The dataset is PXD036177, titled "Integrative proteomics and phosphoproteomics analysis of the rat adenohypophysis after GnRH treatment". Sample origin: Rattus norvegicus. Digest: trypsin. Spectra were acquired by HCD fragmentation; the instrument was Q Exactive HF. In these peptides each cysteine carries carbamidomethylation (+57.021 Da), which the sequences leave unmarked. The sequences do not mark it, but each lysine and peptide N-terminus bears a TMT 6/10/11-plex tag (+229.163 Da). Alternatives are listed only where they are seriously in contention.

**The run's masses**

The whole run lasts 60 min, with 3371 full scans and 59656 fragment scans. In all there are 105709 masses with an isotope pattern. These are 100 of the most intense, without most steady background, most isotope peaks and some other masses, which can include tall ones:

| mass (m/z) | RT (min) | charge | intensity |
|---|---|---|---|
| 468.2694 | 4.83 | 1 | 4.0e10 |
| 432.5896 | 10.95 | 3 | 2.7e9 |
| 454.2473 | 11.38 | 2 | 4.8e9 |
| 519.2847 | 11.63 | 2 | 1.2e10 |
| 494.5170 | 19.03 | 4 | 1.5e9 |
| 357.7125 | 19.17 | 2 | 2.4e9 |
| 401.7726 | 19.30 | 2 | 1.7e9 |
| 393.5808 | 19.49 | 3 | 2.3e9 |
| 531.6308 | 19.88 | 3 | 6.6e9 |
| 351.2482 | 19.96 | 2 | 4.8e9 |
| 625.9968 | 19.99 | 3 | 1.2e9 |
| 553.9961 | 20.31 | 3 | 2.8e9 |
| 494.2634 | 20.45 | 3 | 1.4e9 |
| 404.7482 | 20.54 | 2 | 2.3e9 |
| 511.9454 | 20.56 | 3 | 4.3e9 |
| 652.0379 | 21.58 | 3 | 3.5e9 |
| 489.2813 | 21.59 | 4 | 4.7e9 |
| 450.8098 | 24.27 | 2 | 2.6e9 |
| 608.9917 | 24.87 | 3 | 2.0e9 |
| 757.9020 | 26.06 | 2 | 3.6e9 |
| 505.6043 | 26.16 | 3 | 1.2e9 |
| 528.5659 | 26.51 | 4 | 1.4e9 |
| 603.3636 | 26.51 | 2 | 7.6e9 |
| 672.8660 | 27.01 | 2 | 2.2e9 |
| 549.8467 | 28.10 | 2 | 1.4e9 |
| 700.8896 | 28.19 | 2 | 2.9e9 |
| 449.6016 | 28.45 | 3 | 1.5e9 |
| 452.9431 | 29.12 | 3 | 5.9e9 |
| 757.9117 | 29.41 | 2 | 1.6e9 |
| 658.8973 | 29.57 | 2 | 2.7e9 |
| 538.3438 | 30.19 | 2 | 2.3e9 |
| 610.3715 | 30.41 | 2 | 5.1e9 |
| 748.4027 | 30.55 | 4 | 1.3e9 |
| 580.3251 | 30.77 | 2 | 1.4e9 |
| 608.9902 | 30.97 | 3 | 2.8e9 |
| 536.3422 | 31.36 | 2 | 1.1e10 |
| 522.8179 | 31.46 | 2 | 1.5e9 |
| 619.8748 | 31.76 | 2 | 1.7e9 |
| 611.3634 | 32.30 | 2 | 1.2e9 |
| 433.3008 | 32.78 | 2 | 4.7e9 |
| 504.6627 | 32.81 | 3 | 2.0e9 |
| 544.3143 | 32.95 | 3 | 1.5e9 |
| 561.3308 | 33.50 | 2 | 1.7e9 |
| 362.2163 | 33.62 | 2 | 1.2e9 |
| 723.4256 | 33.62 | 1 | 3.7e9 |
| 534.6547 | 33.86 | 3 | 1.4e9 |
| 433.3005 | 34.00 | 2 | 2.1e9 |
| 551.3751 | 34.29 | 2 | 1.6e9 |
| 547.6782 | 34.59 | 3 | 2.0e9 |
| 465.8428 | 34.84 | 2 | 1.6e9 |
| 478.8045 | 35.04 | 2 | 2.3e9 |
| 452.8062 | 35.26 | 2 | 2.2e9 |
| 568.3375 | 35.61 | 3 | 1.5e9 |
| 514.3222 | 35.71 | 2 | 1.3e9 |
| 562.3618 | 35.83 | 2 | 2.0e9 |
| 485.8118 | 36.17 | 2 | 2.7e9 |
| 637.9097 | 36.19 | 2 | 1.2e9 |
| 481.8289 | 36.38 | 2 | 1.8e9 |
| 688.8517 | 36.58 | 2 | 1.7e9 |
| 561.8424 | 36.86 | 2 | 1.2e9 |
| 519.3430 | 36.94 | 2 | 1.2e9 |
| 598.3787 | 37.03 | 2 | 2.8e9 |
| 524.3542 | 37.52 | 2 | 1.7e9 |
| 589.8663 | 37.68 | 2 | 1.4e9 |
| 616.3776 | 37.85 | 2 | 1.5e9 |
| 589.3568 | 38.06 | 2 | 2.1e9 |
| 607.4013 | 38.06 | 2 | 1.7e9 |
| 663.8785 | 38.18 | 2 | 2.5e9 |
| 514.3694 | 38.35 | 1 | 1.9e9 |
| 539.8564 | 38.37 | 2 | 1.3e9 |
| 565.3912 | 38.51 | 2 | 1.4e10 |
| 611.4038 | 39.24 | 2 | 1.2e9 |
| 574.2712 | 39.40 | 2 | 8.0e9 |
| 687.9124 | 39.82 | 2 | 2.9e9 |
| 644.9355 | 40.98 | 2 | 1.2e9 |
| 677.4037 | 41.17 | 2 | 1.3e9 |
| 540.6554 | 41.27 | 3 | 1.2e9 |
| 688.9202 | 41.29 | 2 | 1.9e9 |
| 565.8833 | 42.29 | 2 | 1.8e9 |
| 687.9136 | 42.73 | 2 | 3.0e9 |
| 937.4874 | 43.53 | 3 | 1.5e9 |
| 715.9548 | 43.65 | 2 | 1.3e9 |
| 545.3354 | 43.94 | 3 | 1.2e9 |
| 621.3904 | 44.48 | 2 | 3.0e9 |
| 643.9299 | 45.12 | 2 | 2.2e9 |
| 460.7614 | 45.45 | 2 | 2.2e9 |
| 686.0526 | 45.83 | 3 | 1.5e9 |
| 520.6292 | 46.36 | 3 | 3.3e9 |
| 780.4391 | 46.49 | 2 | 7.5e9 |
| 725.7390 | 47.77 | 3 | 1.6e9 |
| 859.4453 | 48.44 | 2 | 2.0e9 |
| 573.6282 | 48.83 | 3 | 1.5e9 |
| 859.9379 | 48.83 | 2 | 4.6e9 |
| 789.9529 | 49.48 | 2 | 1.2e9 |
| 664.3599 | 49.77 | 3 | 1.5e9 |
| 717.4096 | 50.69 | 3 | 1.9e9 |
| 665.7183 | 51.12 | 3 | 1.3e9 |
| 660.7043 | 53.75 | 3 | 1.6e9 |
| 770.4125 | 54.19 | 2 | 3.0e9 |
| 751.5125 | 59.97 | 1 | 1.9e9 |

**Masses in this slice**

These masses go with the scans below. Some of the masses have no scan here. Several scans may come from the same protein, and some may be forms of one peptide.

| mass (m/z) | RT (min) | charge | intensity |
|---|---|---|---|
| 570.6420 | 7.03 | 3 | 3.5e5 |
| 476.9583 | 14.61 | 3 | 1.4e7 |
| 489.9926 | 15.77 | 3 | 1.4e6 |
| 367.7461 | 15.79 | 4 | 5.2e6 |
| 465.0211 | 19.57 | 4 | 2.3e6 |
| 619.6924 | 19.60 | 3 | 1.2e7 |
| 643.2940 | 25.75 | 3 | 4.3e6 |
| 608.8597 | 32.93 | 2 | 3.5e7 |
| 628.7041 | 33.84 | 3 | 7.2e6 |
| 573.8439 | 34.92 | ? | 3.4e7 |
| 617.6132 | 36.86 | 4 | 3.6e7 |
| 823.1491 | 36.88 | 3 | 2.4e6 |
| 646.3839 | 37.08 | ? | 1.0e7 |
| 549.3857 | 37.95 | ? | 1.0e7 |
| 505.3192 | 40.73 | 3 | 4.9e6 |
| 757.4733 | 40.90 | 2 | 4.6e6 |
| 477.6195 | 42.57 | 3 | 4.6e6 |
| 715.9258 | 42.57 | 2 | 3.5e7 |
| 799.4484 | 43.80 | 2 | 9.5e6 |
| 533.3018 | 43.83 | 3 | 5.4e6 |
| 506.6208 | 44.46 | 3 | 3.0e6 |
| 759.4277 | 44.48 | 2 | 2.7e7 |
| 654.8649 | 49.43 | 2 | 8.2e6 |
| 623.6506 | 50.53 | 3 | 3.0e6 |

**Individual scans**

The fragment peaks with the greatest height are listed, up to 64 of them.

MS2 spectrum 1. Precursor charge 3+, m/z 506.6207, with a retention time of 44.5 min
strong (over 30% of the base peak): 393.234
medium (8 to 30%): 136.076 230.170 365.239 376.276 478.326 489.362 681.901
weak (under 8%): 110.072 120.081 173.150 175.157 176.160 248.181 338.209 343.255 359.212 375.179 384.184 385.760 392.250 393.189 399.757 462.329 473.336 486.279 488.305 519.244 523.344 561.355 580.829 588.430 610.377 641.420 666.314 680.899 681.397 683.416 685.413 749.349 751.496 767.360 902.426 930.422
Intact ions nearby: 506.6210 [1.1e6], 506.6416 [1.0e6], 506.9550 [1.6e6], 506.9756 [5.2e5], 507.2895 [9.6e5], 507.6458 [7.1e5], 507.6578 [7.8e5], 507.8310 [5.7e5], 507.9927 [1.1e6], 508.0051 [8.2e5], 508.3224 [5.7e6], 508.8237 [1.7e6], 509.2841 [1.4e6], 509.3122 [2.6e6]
Fragment matches: 120.081 [imm. F], 136.076 [imm. Y], 230.170 [intact tag], 359.212 [b1], 376.276 [y1], 489.362 [y2], 519.244 [b2], 588.430 [y3], 666.314 [b3], 749.349 [b4-H2O], 751.496 [y4], 767.360 [b4], 902.426 [a5], 930.422 [b5]
Candidate sequences:
1. ECFTYVLK	0.99
From: Xaa-Pro aminopeptidase 1 (Xpnpep1, O54975)

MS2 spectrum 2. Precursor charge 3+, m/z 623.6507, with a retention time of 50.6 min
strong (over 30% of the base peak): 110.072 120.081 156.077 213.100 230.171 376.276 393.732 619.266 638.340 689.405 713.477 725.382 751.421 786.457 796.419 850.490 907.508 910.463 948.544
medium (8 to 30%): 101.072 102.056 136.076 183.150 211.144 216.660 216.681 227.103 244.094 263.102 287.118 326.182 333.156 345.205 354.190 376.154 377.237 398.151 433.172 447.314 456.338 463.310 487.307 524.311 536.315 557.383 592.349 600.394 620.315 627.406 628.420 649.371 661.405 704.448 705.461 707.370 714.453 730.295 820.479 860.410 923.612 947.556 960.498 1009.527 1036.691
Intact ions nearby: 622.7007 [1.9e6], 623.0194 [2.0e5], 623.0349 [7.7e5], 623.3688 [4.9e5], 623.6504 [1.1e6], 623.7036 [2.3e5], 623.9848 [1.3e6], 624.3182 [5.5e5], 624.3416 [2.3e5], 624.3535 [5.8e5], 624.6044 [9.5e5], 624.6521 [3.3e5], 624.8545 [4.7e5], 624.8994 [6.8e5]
Fragment matches: 101.072 [imm. Q], 110.072 [imm. H], 120.081 [imm. F], 156.077 [y1], 230.171 [intact tag], 287.118 [y2], 333.156 [internal QGF], 377.237 [b1], 398.151 [y3-NH3], 524.311 [b2], 619.266 [y5], 707.370 [b4-H2O], 725.382 [b4], 730.295 [y6-NH3], 796.419 [b5], 860.410 [y7], 910.463 [b6], 1009.527 [b7]
Candidate sequences:
1. FFNSANVLQGFQMH	0.99
From: MAP kinase-activating death domain protein (Madd, O08873)

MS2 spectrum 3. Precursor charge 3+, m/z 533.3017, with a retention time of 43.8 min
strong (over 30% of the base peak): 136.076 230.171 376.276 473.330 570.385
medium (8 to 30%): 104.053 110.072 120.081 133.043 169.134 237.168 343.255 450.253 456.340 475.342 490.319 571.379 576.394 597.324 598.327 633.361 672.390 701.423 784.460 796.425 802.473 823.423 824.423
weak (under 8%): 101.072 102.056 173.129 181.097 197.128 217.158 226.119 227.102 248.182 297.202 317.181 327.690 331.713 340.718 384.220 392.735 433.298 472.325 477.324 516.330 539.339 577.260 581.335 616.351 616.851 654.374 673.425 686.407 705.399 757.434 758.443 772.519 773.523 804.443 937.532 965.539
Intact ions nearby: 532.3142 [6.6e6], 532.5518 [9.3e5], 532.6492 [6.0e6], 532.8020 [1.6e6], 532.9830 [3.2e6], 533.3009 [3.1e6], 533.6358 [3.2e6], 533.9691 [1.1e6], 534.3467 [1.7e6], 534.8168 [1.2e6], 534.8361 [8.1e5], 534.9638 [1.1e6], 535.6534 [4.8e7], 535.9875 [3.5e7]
Fragment matches: 104.053 [imm. M], 133.043 [imm. C(cam)], 136.076 [imm. Y], 230.171 [intact tag], 237.168 [y2^2], 317.181 [y3^2], 343.255 [b1], 376.276 [y1], 456.340 [b2], 473.330 [y2], 570.385 [b3], 633.361 [y3], 673.425 [a4], 701.423 [b4], 784.460 [b5-H2O], 796.425 [y4], 802.473 [b5], 965.539 [b6]
Candidate sequences:
1. LINMTYCPK	0.99
From: MAP kinase-activating death domain protein (Madd, O08873)
Probably co-isolated: GYFPEPVTVK [z=3] - 450.253 [b2], 475.342 [y2], 576.394 [y3], 597.324 [b3], 772.519 [y5], 823.423 [b5]

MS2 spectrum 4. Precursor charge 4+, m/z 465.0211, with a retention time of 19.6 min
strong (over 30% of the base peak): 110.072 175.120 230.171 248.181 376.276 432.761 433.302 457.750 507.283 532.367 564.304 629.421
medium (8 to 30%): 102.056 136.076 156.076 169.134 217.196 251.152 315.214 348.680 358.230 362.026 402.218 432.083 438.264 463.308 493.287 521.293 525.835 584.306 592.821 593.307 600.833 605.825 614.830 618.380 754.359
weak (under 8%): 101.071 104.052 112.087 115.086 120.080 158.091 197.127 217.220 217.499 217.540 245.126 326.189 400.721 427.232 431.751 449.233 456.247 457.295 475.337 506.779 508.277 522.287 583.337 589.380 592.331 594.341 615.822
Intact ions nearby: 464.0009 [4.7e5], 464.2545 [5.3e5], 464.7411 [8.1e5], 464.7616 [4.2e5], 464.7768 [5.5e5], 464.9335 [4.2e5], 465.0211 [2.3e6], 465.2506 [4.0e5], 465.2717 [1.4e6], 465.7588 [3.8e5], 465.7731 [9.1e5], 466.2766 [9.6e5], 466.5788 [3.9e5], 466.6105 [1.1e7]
Fragment matches: 102.056 [imm. E], 112.087 [imm. R-NH3], 230.171 [intact tag], 315.214 [y4^2], 376.276 [y1], 433.302 [y2], 449.233 [b6-NH3^2], 457.750 [b6^2], 507.283 [b7^2], 532.367 [y3], 564.304 [b8^2], 605.825 [b9-H2O^2], 614.830 [b9^2], 629.421 [y4]
Candidate sequences:
1. RSPTENVNTPVGK	0.99
From: MAP kinase-activating death domain protein (Madd, O08873)

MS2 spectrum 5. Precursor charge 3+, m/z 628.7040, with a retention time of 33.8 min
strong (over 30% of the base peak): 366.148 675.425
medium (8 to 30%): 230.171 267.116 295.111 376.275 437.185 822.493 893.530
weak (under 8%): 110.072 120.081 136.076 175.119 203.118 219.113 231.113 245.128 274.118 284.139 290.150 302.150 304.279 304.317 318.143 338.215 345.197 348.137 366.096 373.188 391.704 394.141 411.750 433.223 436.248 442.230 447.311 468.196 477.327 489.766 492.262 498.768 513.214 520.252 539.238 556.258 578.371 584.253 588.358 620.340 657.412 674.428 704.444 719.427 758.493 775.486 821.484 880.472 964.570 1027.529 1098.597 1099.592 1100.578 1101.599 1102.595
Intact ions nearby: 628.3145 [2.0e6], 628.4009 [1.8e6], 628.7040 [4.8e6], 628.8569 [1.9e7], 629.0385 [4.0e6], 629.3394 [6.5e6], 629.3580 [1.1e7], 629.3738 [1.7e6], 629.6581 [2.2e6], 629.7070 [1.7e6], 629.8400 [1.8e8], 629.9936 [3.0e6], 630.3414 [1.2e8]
Fragment matches: 110.072 [imm. H], 230.171 [intact tag], 376.275 [y1], 391.704 [b5^2], 433.223 [b6-H2O^2], 442.230 [b6^2], 447.311 [y2], 489.766 [b7-H2O^2], 498.768 [b7^2], 704.444 [y5], 775.486 [y6]
Candidate sequences:
1. GQHTETLLAGSLAK	0.90
From: General transcription factor IIH subunit 3 (Gtf2h3, Q561R7)

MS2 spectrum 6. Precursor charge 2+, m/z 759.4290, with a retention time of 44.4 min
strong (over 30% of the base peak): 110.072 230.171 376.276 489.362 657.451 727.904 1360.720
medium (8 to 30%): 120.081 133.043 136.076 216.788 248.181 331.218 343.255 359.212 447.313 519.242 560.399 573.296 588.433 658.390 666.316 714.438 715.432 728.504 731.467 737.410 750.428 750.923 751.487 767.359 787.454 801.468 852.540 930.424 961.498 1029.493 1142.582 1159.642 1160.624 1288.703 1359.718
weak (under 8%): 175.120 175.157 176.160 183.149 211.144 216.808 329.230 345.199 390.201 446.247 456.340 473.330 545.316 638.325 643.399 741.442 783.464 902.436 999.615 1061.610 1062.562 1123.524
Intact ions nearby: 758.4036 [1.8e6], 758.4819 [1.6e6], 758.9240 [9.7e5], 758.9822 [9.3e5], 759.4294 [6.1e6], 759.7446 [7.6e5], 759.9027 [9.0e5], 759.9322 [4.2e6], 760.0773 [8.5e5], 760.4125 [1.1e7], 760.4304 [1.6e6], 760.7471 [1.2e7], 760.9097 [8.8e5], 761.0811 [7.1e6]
The same neutral mass as scan 1, at another charge and at about the same time. Recurring here: that scan's b2, b3, b4, b5, y1, y2, y3 and y4.
Fragment matches: 120.081 [imm. F], 133.043 [imm. C(cam)], 136.076 [imm. Y], 230.171 [intact tag], 331.218 [a1], 359.212 [b1], 376.276 [y1], 489.362 [y2], 519.242 [b2], 588.433 [y3], 638.325 [a3], 666.316 [b3], 750.428 [parent-H2O^2], 750.923 [parent-NH3^2], 751.487 [y4], 767.359 [b4], 852.540 [y5], 902.436 [a5], 930.424 [b5], 999.615 [y6], 1029.493 [b6], 1142.582 [b7], 1159.642 [y7]
Candidate sequences:
1. ECFTYVLK	0.99
From: Xaa-Pro aminopeptidase 1 (Xpnpep1, O54975)

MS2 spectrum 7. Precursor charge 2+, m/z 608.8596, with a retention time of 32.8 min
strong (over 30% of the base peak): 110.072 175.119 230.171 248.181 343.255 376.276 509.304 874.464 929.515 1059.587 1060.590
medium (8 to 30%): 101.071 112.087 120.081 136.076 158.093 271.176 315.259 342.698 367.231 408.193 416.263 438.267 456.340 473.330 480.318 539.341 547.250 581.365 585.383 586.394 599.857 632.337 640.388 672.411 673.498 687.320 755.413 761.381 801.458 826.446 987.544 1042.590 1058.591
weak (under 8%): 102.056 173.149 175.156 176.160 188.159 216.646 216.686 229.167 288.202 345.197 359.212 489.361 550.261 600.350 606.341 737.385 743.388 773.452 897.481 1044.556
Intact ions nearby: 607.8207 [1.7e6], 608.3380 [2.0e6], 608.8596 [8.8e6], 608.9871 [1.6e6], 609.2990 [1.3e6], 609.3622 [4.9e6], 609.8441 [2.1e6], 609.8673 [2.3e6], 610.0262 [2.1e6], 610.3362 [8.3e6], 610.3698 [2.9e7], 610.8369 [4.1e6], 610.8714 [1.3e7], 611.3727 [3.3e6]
Fragment matches: 101.071 [imm. Q], 102.056 [imm. E], 112.087 [imm. R-NH3], 158.093 [y1-NH3], 175.119 [y1], 230.171 [intact tag], 271.176 [y2-NH3], 288.202 [y2], 315.259 [a1], 343.255 [b1], 416.263 [y3], 456.340 [b2], 585.383 [b3], 599.857 [parent-H2O^2], 600.350 [parent-NH3^2], 632.337 [y5], 672.411 [b4], 761.381 [y6], 801.458 [b5], 874.464 [y7], 929.515 [b6], 1042.590 [b7]
Candidate sequences:
1. LLESEQLR	0.99
From: MAP kinase-activating death domain protein (Madd, O08873)

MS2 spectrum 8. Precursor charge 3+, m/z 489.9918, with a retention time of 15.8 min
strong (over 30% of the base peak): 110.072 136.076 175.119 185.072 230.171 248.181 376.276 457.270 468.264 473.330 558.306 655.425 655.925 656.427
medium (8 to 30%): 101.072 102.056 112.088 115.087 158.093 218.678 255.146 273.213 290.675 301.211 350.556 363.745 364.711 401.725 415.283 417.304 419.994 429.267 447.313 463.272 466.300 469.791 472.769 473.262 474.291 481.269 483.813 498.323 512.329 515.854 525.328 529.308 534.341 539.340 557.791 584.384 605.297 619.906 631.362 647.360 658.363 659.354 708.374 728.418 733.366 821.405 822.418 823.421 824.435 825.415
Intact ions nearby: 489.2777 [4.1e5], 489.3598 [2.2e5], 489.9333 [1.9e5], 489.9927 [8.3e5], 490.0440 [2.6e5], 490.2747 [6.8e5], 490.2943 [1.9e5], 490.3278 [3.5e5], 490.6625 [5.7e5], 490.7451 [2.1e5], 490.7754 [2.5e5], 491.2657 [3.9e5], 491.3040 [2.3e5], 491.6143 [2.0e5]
Fragment matches: 110.072 [imm. H], 230.171 [intact tag], 273.213 [a1], 301.211 [b1], 376.276 [y1], 473.330 [y2], 498.323 [b5^2], 515.854 [y5^2], 584.384 [y6^2]
Candidate sequences:
1. AHSLKPK	0.85
From: MAP kinase-activating death domain protein (Madd, O08873)

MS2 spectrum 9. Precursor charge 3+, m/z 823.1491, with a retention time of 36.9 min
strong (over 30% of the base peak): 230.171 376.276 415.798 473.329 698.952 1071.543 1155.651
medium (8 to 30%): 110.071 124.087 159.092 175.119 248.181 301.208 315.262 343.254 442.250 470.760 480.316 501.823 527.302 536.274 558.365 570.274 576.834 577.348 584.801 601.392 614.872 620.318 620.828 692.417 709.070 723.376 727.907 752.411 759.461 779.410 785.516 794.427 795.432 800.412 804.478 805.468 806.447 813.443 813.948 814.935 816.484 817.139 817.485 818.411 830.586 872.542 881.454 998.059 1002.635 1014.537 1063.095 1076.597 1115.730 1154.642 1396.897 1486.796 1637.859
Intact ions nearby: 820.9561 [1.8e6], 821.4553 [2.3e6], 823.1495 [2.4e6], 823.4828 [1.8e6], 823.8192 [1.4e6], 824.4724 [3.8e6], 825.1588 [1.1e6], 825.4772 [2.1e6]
Fragment matches: 110.071 [imm. H], 230.171 [intact tag], 315.262 [a1], 343.254 [b1], 376.276 [y1], 415.798 [y3^2], 473.329 [y2], 480.316 [b2], 501.823 [y5^2], 536.274 [b7^2], 558.365 [y6^2], 584.801 [b8^2], 620.318 [b9^2], 698.952 [y9^2], 709.070 [y15^3], 817.139 [parent-H2O^3], 817.485 [parent-NH3^3], 830.586 [y3], 998.059 [b14^2], 1002.635 [y5], 1063.095 [y15^2], 1071.543 [b7], 1115.730 [y6], 1396.897 [y9], 1637.859 [b13]
Candidate sequences:
1. IHNNTFDPALIGDKPK	0.99
From: MAP kinase-activating death domain protein (Madd, O08873)

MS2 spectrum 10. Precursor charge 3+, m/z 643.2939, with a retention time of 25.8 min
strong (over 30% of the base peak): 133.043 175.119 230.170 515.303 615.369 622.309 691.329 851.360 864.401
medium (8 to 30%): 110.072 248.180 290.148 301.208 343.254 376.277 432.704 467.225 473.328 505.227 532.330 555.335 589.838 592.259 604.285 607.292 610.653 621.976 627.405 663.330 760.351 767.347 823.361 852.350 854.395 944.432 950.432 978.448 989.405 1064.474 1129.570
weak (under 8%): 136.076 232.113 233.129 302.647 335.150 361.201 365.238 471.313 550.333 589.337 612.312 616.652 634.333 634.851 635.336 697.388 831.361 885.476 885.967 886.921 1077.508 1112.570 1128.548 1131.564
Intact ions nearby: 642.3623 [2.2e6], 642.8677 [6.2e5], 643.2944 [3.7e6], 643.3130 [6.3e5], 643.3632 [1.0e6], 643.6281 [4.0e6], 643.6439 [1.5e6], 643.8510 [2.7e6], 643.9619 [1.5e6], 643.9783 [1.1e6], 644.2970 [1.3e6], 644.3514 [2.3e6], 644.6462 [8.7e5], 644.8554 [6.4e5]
Fragment matches: 110.072 [imm. H], 133.043 [imm. C(cam)], 136.076 [imm. Y], 175.119 [y1], 230.170 [intact tag], 302.647 [y4^2], 432.704 [y6^2], 467.225 [y3], 505.227 [b2], 592.259 [b3], 604.285 [y4], 663.330 [a4], 691.329 [b4], 767.347 [y5], 823.361 [a5], 851.360 [b5], 864.401 [y6], 950.432 [b6], 978.448 [y7], 1064.474 [b7], 1077.508 [y8]
Candidate sequences:
1. CDSVCVNPYHYER	0.99
From: Mothers against decapentaplegic homolog 4 (Smad4, O70437)

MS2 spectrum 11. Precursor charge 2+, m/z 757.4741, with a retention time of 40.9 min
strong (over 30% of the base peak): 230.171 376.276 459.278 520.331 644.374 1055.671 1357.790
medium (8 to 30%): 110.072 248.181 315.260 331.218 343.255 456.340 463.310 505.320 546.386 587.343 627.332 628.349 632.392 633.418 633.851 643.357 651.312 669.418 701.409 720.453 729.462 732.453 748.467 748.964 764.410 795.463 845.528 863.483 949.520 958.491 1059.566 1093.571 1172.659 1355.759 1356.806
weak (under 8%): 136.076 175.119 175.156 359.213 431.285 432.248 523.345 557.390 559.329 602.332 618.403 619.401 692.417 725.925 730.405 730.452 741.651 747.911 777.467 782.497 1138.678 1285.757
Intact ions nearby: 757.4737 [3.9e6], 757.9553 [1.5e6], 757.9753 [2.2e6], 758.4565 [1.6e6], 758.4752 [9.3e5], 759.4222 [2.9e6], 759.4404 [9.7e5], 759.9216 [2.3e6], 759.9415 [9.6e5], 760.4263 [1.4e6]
Fragment matches: 230.171 [intact tag], 331.218 [b1], 376.276 [y1], 431.285 [a2], 459.278 [b2], 505.320 [y2], 618.403 [y3], 669.418 [b4], 732.453 [y4], 748.467 [parent-H2O^2], 748.964 [parent-NH3^2], 782.497 [b5], 845.528 [y5], 1055.671 [y7], 1138.678 [b8]
Candidate sequences:
1. TQPILNLEK	0.99
From: MAP kinase-activating death domain protein (Madd, O08873)

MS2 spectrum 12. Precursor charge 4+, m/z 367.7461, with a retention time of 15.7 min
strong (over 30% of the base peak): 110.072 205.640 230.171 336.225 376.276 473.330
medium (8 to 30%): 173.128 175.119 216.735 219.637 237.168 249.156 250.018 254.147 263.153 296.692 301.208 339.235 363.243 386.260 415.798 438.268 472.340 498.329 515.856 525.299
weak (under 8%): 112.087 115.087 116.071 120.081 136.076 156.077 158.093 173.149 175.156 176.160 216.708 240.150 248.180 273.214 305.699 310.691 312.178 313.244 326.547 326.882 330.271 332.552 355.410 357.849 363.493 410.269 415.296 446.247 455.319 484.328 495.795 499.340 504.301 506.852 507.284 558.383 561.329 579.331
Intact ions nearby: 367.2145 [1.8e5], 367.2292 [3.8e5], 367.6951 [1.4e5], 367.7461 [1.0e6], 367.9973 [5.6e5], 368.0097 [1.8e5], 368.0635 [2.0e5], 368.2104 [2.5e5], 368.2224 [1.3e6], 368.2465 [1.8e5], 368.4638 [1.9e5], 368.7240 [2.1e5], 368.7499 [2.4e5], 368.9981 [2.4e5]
The same neutral mass as scan 8, at another charge and at about the same time. Recurring here: scan 8's b1, b5^2, y1, y2 and y5^2.
Fragment matches: 110.072 [imm. H], 219.637 [b2^2], 230.171 [intact tag], 237.168 [y2^2], 254.147 [b3-H2O^2], 263.153 [b3^2], 273.214 [a1], 301.208 [b1], 310.691 [b4-H2O^2], 332.552 [b5^3], 363.243 [parent-H2O^4], 363.493 [parent-NH3^4], 376.276 [y1], 410.269 [a2], 415.798 [y3^2], 438.268 [b2], 455.319 [y2-H2O], 472.340 [y4^2], 473.330 [y2], 498.329 [b5^2], 506.852 [y5-H2O^2], 507.284 [b3-H2O], 515.856 [y5^2], 525.299 [b3], 558.383 [internal SLK]
Candidate sequences:
1. AHSLKPK	0.99
From: MAP kinase-activating death domain protein (Madd, O08873)

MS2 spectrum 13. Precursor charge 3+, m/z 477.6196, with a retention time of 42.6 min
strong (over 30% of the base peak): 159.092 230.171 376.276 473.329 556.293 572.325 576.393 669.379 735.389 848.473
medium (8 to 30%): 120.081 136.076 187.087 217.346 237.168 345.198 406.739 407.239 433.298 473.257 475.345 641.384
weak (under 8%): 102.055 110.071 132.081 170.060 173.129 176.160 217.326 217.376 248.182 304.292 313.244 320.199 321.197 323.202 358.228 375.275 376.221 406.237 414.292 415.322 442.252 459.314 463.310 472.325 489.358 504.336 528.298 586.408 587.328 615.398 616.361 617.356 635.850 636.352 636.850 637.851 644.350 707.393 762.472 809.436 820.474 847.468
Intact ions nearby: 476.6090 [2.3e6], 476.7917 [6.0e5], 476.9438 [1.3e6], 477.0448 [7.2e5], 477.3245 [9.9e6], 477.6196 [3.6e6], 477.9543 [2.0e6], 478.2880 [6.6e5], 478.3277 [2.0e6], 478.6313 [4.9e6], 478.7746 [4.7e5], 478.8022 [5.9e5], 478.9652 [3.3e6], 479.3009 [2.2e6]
Fragment matches: 159.092 [imm. W], 230.171 [intact tag], 345.198 [b1], 376.276 [y1], 442.252 [b2], 475.345 [y2], 528.298 [a3], 556.293 [b3], 576.393 [y3], 641.384 [a4], 669.379 [b4], 762.472 [y4]
Candidate sequences:
1. DPNLWTVK	0.99
From: Transcription elongation factor SPT5 (Supt5h, A0A8I5ZR84)

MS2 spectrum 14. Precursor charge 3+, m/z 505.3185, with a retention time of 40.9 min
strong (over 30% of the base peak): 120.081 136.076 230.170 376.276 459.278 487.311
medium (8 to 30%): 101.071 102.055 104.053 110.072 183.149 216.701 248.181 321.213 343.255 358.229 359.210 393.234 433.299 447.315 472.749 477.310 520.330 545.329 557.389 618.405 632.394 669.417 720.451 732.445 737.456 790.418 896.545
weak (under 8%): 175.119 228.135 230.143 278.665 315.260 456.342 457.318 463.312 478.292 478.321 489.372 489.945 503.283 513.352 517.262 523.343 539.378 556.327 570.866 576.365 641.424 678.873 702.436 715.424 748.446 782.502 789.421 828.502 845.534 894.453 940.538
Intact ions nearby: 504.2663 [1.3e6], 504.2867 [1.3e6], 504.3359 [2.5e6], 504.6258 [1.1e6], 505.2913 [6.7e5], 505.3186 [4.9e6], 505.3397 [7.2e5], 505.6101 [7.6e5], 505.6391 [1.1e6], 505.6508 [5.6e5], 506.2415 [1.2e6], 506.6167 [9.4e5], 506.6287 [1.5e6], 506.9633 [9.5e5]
The same neutral mass as scan 11, at another charge and at about the same time. Recurring here: that scan's b2, b4, b5, y1, y3, y4 and y5.
Fragment matches: 101.071 [imm. Q], 102.055 [imm. E], 230.170 [intact tag], 376.276 [y1], 459.278 [b2], 487.311 [y2-H2O], 556.327 [b3], 618.405 [y3], 641.424 [a4], 669.417 [b4], 715.424 [y4-NH3], 732.445 [y4], 782.502 [b5], 828.502 [y5-NH3], 845.534 [y5], 896.545 [b6]
Candidate sequences:
1. TQPILNLEK	0.98
From: MAP kinase-activating death domain protein (Madd, O08873)

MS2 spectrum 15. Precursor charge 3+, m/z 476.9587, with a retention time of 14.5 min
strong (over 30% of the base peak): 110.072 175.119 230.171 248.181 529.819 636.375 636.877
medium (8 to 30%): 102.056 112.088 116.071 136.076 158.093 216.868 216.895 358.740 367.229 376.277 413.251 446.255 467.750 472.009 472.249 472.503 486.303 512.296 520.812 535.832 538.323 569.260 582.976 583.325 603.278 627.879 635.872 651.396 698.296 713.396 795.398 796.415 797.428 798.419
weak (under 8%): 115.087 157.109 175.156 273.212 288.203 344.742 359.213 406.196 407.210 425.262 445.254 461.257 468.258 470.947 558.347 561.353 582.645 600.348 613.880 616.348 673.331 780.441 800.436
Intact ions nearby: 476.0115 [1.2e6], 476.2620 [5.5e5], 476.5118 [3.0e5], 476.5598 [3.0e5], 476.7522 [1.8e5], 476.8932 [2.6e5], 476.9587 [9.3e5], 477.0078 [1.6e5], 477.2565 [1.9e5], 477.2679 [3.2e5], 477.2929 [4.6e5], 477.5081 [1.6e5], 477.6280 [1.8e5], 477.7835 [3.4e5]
Fragment matches: 102.056 [imm. E], 112.088 [imm. R-NH3], 157.109 [y1-H2O], 158.093 [y1-NH3], 175.119 [y1], 230.171 [intact tag], 358.740 [b2^2], 359.213 [b1], 486.303 [b5^2], 520.812 [b6-H2O^2], 529.819 [b6^2], 535.832 [y8^2], 616.348 [y6], 627.879 [b8^2], 713.396 [y7]
Candidate sequences:
1. EKPASSPVR	0.99
From: MAP kinase-activating death domain protein (Madd, O08873)

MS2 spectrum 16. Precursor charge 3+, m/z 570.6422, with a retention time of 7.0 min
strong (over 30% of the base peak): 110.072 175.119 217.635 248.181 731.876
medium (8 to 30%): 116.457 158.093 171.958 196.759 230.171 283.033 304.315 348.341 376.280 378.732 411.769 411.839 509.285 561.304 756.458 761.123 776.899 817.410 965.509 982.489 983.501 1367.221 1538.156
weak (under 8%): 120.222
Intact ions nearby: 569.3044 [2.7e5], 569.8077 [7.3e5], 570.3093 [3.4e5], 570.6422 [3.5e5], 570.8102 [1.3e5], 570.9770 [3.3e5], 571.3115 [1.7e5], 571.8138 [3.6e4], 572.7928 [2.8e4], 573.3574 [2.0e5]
Fragment matches: no assignments
Candidate sequences: unknown

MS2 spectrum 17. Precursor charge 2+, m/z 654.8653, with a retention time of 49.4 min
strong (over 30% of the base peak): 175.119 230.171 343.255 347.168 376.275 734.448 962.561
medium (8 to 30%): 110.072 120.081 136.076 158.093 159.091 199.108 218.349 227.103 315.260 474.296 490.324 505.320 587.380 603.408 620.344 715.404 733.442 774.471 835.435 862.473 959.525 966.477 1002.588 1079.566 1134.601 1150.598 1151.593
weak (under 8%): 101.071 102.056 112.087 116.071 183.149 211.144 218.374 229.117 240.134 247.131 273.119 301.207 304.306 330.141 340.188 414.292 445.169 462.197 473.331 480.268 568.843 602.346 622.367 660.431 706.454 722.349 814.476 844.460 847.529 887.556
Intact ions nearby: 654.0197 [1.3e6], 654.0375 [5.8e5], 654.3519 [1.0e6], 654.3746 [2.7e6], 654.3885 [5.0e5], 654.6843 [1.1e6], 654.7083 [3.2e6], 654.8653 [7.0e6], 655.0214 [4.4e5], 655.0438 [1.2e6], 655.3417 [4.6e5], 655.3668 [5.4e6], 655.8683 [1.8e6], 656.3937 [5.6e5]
Fragment matches: 112.087 [imm. R-NH3], 120.081 [imm. F], 158.093 [y1-NH3], 175.119 [y1], 229.117 [internal ID], 230.171 [intact tag], 273.119 [y2-NH3], 315.260 [a1], 330.141 [y3-NH3], 343.255 [b1], 347.168 [y3], 445.169 [y4-NH3], 462.197 [y4], 474.296 [b2], 587.380 [b3], 706.454 [a4], 722.349 [y6], 734.448 [b4], 835.435 [y7], 847.529 [b5], 962.561 [b6], 966.477 [y8], 1134.601 [b8]
Candidate sequences:
1. IMLFIDGDR	0.99
From: Xaa-Pro aminopeptidase 1 (Xpnpep1, O54975)

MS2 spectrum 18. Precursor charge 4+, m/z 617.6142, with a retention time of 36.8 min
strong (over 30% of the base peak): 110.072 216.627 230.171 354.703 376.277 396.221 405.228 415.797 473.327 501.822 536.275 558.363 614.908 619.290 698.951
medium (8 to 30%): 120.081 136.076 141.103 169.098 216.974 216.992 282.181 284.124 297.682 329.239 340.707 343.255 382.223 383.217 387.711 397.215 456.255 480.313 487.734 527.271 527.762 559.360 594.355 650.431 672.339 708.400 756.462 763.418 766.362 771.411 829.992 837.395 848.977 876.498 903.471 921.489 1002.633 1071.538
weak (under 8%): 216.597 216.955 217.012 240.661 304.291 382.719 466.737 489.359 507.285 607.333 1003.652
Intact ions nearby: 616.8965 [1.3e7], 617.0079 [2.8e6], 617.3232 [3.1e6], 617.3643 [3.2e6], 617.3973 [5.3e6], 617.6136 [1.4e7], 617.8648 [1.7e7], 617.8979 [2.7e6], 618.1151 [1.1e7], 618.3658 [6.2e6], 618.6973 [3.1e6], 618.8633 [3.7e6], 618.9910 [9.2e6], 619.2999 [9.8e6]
Same neutral mass as scan 9, in a different charge state and at about the same time. Recurring here: scan 9's b7^2, y1, y2, y3^2, y5, y5^2, y6^2 and y9^2.
Fragment matches: 110.072 [imm. H], 120.081 [imm. F], 141.103 [internal PA-CO], 169.098 [internal PA], 230.171 [intact tag], 240.661 [b2^2], 282.181 [internal PAL], 284.124 [internal DPA], 297.682 [b3^2], 343.255 [b1], 354.703 [b4^2], 376.277 [y1], 396.221 [b5-H2O^2], 405.228 [b5^2], 415.797 [y3^2], 473.327 [y2], 480.313 [b2], 501.822 [y5^2], 527.271 [b7-H2O^2], 527.762 [b7-NH3^2], 536.275 [b7^2], 558.363 [y6^2], 594.355 [b3], 614.908 [y7^2], 650.431 [y8^2], 698.951 [y9^2], 708.400 [b4], 756.462 [y10^2], 829.992 [y11^2], 1002.633 [y5], 1071.538 [b7]
Candidate sequences:
1. IHNNTFDPALIGDKPK	0.99
From: MAP kinase-activating death domain protein (Madd, O08873)

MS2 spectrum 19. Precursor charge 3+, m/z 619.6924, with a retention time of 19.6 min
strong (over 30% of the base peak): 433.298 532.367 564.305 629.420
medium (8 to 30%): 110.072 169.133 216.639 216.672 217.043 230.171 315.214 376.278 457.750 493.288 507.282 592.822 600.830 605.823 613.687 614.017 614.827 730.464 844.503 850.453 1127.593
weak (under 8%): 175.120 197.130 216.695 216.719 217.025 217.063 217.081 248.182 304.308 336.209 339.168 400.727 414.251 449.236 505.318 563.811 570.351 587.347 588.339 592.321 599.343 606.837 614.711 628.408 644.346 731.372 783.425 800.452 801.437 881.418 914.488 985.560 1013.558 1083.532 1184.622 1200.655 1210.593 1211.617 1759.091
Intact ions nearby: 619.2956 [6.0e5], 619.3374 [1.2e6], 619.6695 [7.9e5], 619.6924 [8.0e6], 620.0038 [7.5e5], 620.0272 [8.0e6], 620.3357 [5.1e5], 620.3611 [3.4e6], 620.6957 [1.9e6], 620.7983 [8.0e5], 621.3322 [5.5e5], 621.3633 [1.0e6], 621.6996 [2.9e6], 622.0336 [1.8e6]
Same neutral mass as scan 4, in a different charge state and at about the same time. The peaks in common include scan 4's b7^2, b8^2, b9^2, y1, y2, y3, y4 and y4^2.
Fragment matches: 169.133 [internal PV-CO], 197.130 [internal PV], 230.171 [intact tag], 315.214 [y4^2], 336.209 [b4^2], 376.278 [y1], 400.727 [b5^2], 414.251 [y6-NH3^2], 433.298 [y2], 449.236 [b6-NH3^2], 457.750 [b6^2], 507.282 [b7^2], 532.367 [y3], 564.305 [b8^2], 570.351 [b3], 605.823 [b9-H2O^2], 613.687 [parent-H2O^3], 614.017 [parent-NH3^3], 614.827 [b9^2], 629.420 [y4], 730.464 [y5], 783.425 [b5-NH3], 800.452 [b5], 844.503 [y6], 914.488 [b6], 985.560 [a7], 1013.558 [b7], 1127.593 [b8], 1211.617 [b9-NH3]
Candidate sequences:
1. RSPTENVNTPVGK	0.99
From: MAP kinase-activating death domain protein (Madd, O08873)

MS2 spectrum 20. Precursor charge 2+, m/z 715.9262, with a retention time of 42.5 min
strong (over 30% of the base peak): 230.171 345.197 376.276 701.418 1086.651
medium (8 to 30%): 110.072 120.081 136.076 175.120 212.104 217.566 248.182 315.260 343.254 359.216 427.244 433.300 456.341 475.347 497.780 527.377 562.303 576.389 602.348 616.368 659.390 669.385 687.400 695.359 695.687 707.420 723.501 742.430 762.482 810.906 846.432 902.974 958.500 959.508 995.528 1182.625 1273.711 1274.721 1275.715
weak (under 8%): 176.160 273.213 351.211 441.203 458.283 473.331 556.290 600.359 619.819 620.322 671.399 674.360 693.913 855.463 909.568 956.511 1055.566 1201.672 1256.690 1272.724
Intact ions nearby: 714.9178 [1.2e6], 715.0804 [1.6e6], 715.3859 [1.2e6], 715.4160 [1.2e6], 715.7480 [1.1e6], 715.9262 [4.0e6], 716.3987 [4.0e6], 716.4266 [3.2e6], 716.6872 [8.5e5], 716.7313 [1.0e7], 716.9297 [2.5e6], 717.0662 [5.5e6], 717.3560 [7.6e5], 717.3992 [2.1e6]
Same neutral mass as scan 13, at another charge and at about the same time. Shared peaks include scan 13's b1, b3, b4, y1, y2, y3 and y4.
Fragment matches: 230.171 [intact tag], 345.197 [b1], 376.276 [y1], 475.347 [y2], 556.290 [b3], 576.389 [y3], 669.385 [b4], 707.420 [parent-NH3^2], 762.482 [y4], 855.463 [b5], 956.511 [b6], 1055.566 [b7], 1086.651 [y7]
Candidate sequences:
1. DPNLWTVK	0.99
From: Transcription elongation factor SPT5 (Supt5h, A0A8I5ZR84)

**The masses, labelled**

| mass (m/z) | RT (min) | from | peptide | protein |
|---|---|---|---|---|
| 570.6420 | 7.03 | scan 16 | unlabelled | - |
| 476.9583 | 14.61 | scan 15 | EKPASSPVR | Madd |
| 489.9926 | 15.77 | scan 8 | AHSLKPK | Madd |
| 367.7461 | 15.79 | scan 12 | AHSLKPK | Madd |
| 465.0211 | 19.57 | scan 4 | RSPTENVNTPVGK | Madd |
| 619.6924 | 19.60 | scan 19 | RSPTENVNTPVGK | Madd |
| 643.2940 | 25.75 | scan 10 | CDSVCVNPYHYER | Smad4 |
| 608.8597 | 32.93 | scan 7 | LLESEQLR | Madd |
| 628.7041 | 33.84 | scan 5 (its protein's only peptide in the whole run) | GQHTETLLAGSLAK | Gtf2h3 (rests on one peptide) |
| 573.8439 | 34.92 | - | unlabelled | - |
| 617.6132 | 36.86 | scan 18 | IHNNTFDPALIGDKPK | Madd |
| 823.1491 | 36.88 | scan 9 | IHNNTFDPALIGDKPK | Madd |
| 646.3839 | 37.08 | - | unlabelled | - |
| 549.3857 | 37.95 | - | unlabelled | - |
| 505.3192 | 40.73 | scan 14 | TQPILNLEK | Madd |
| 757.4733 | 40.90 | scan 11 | TQPILNLEK | Madd |
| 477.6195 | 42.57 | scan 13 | DPNLWTVK | Supt5h |
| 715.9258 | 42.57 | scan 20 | DPNLWTVK | Supt5h |
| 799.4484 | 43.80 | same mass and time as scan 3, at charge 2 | LINMTYCPK | Madd |
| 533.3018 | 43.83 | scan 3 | LINMTYCPK | Madd |
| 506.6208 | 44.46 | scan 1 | ECFTYVLK | Xpnpep1 |
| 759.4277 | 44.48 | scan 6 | ECFTYVLK | Xpnpep1 |
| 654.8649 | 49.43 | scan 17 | IMLFIDGDR | Xpnpep1 |
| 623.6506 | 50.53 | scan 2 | FFNSANVLQGFQMH | Madd |

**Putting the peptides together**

- Scans 1, 6 and 17: 2 peptides of Xaa-Pro aminopeptidase 1 (Xpnpep1, O54975). These scans cover residues 233-241 and 442-449 of its 623 residues.
- Scans 2, 3, 4, 7, 8, 9, 11, 12, 14, 15, 18 and 19: 8 peptides of MAP kinase-activating death domain protein (Madd, O08873). These scans cover residues 438-446, 495-508, 565-580, 948-955, 1037-1049, 1213-1228 and 1438-1446 of its 1602 residues.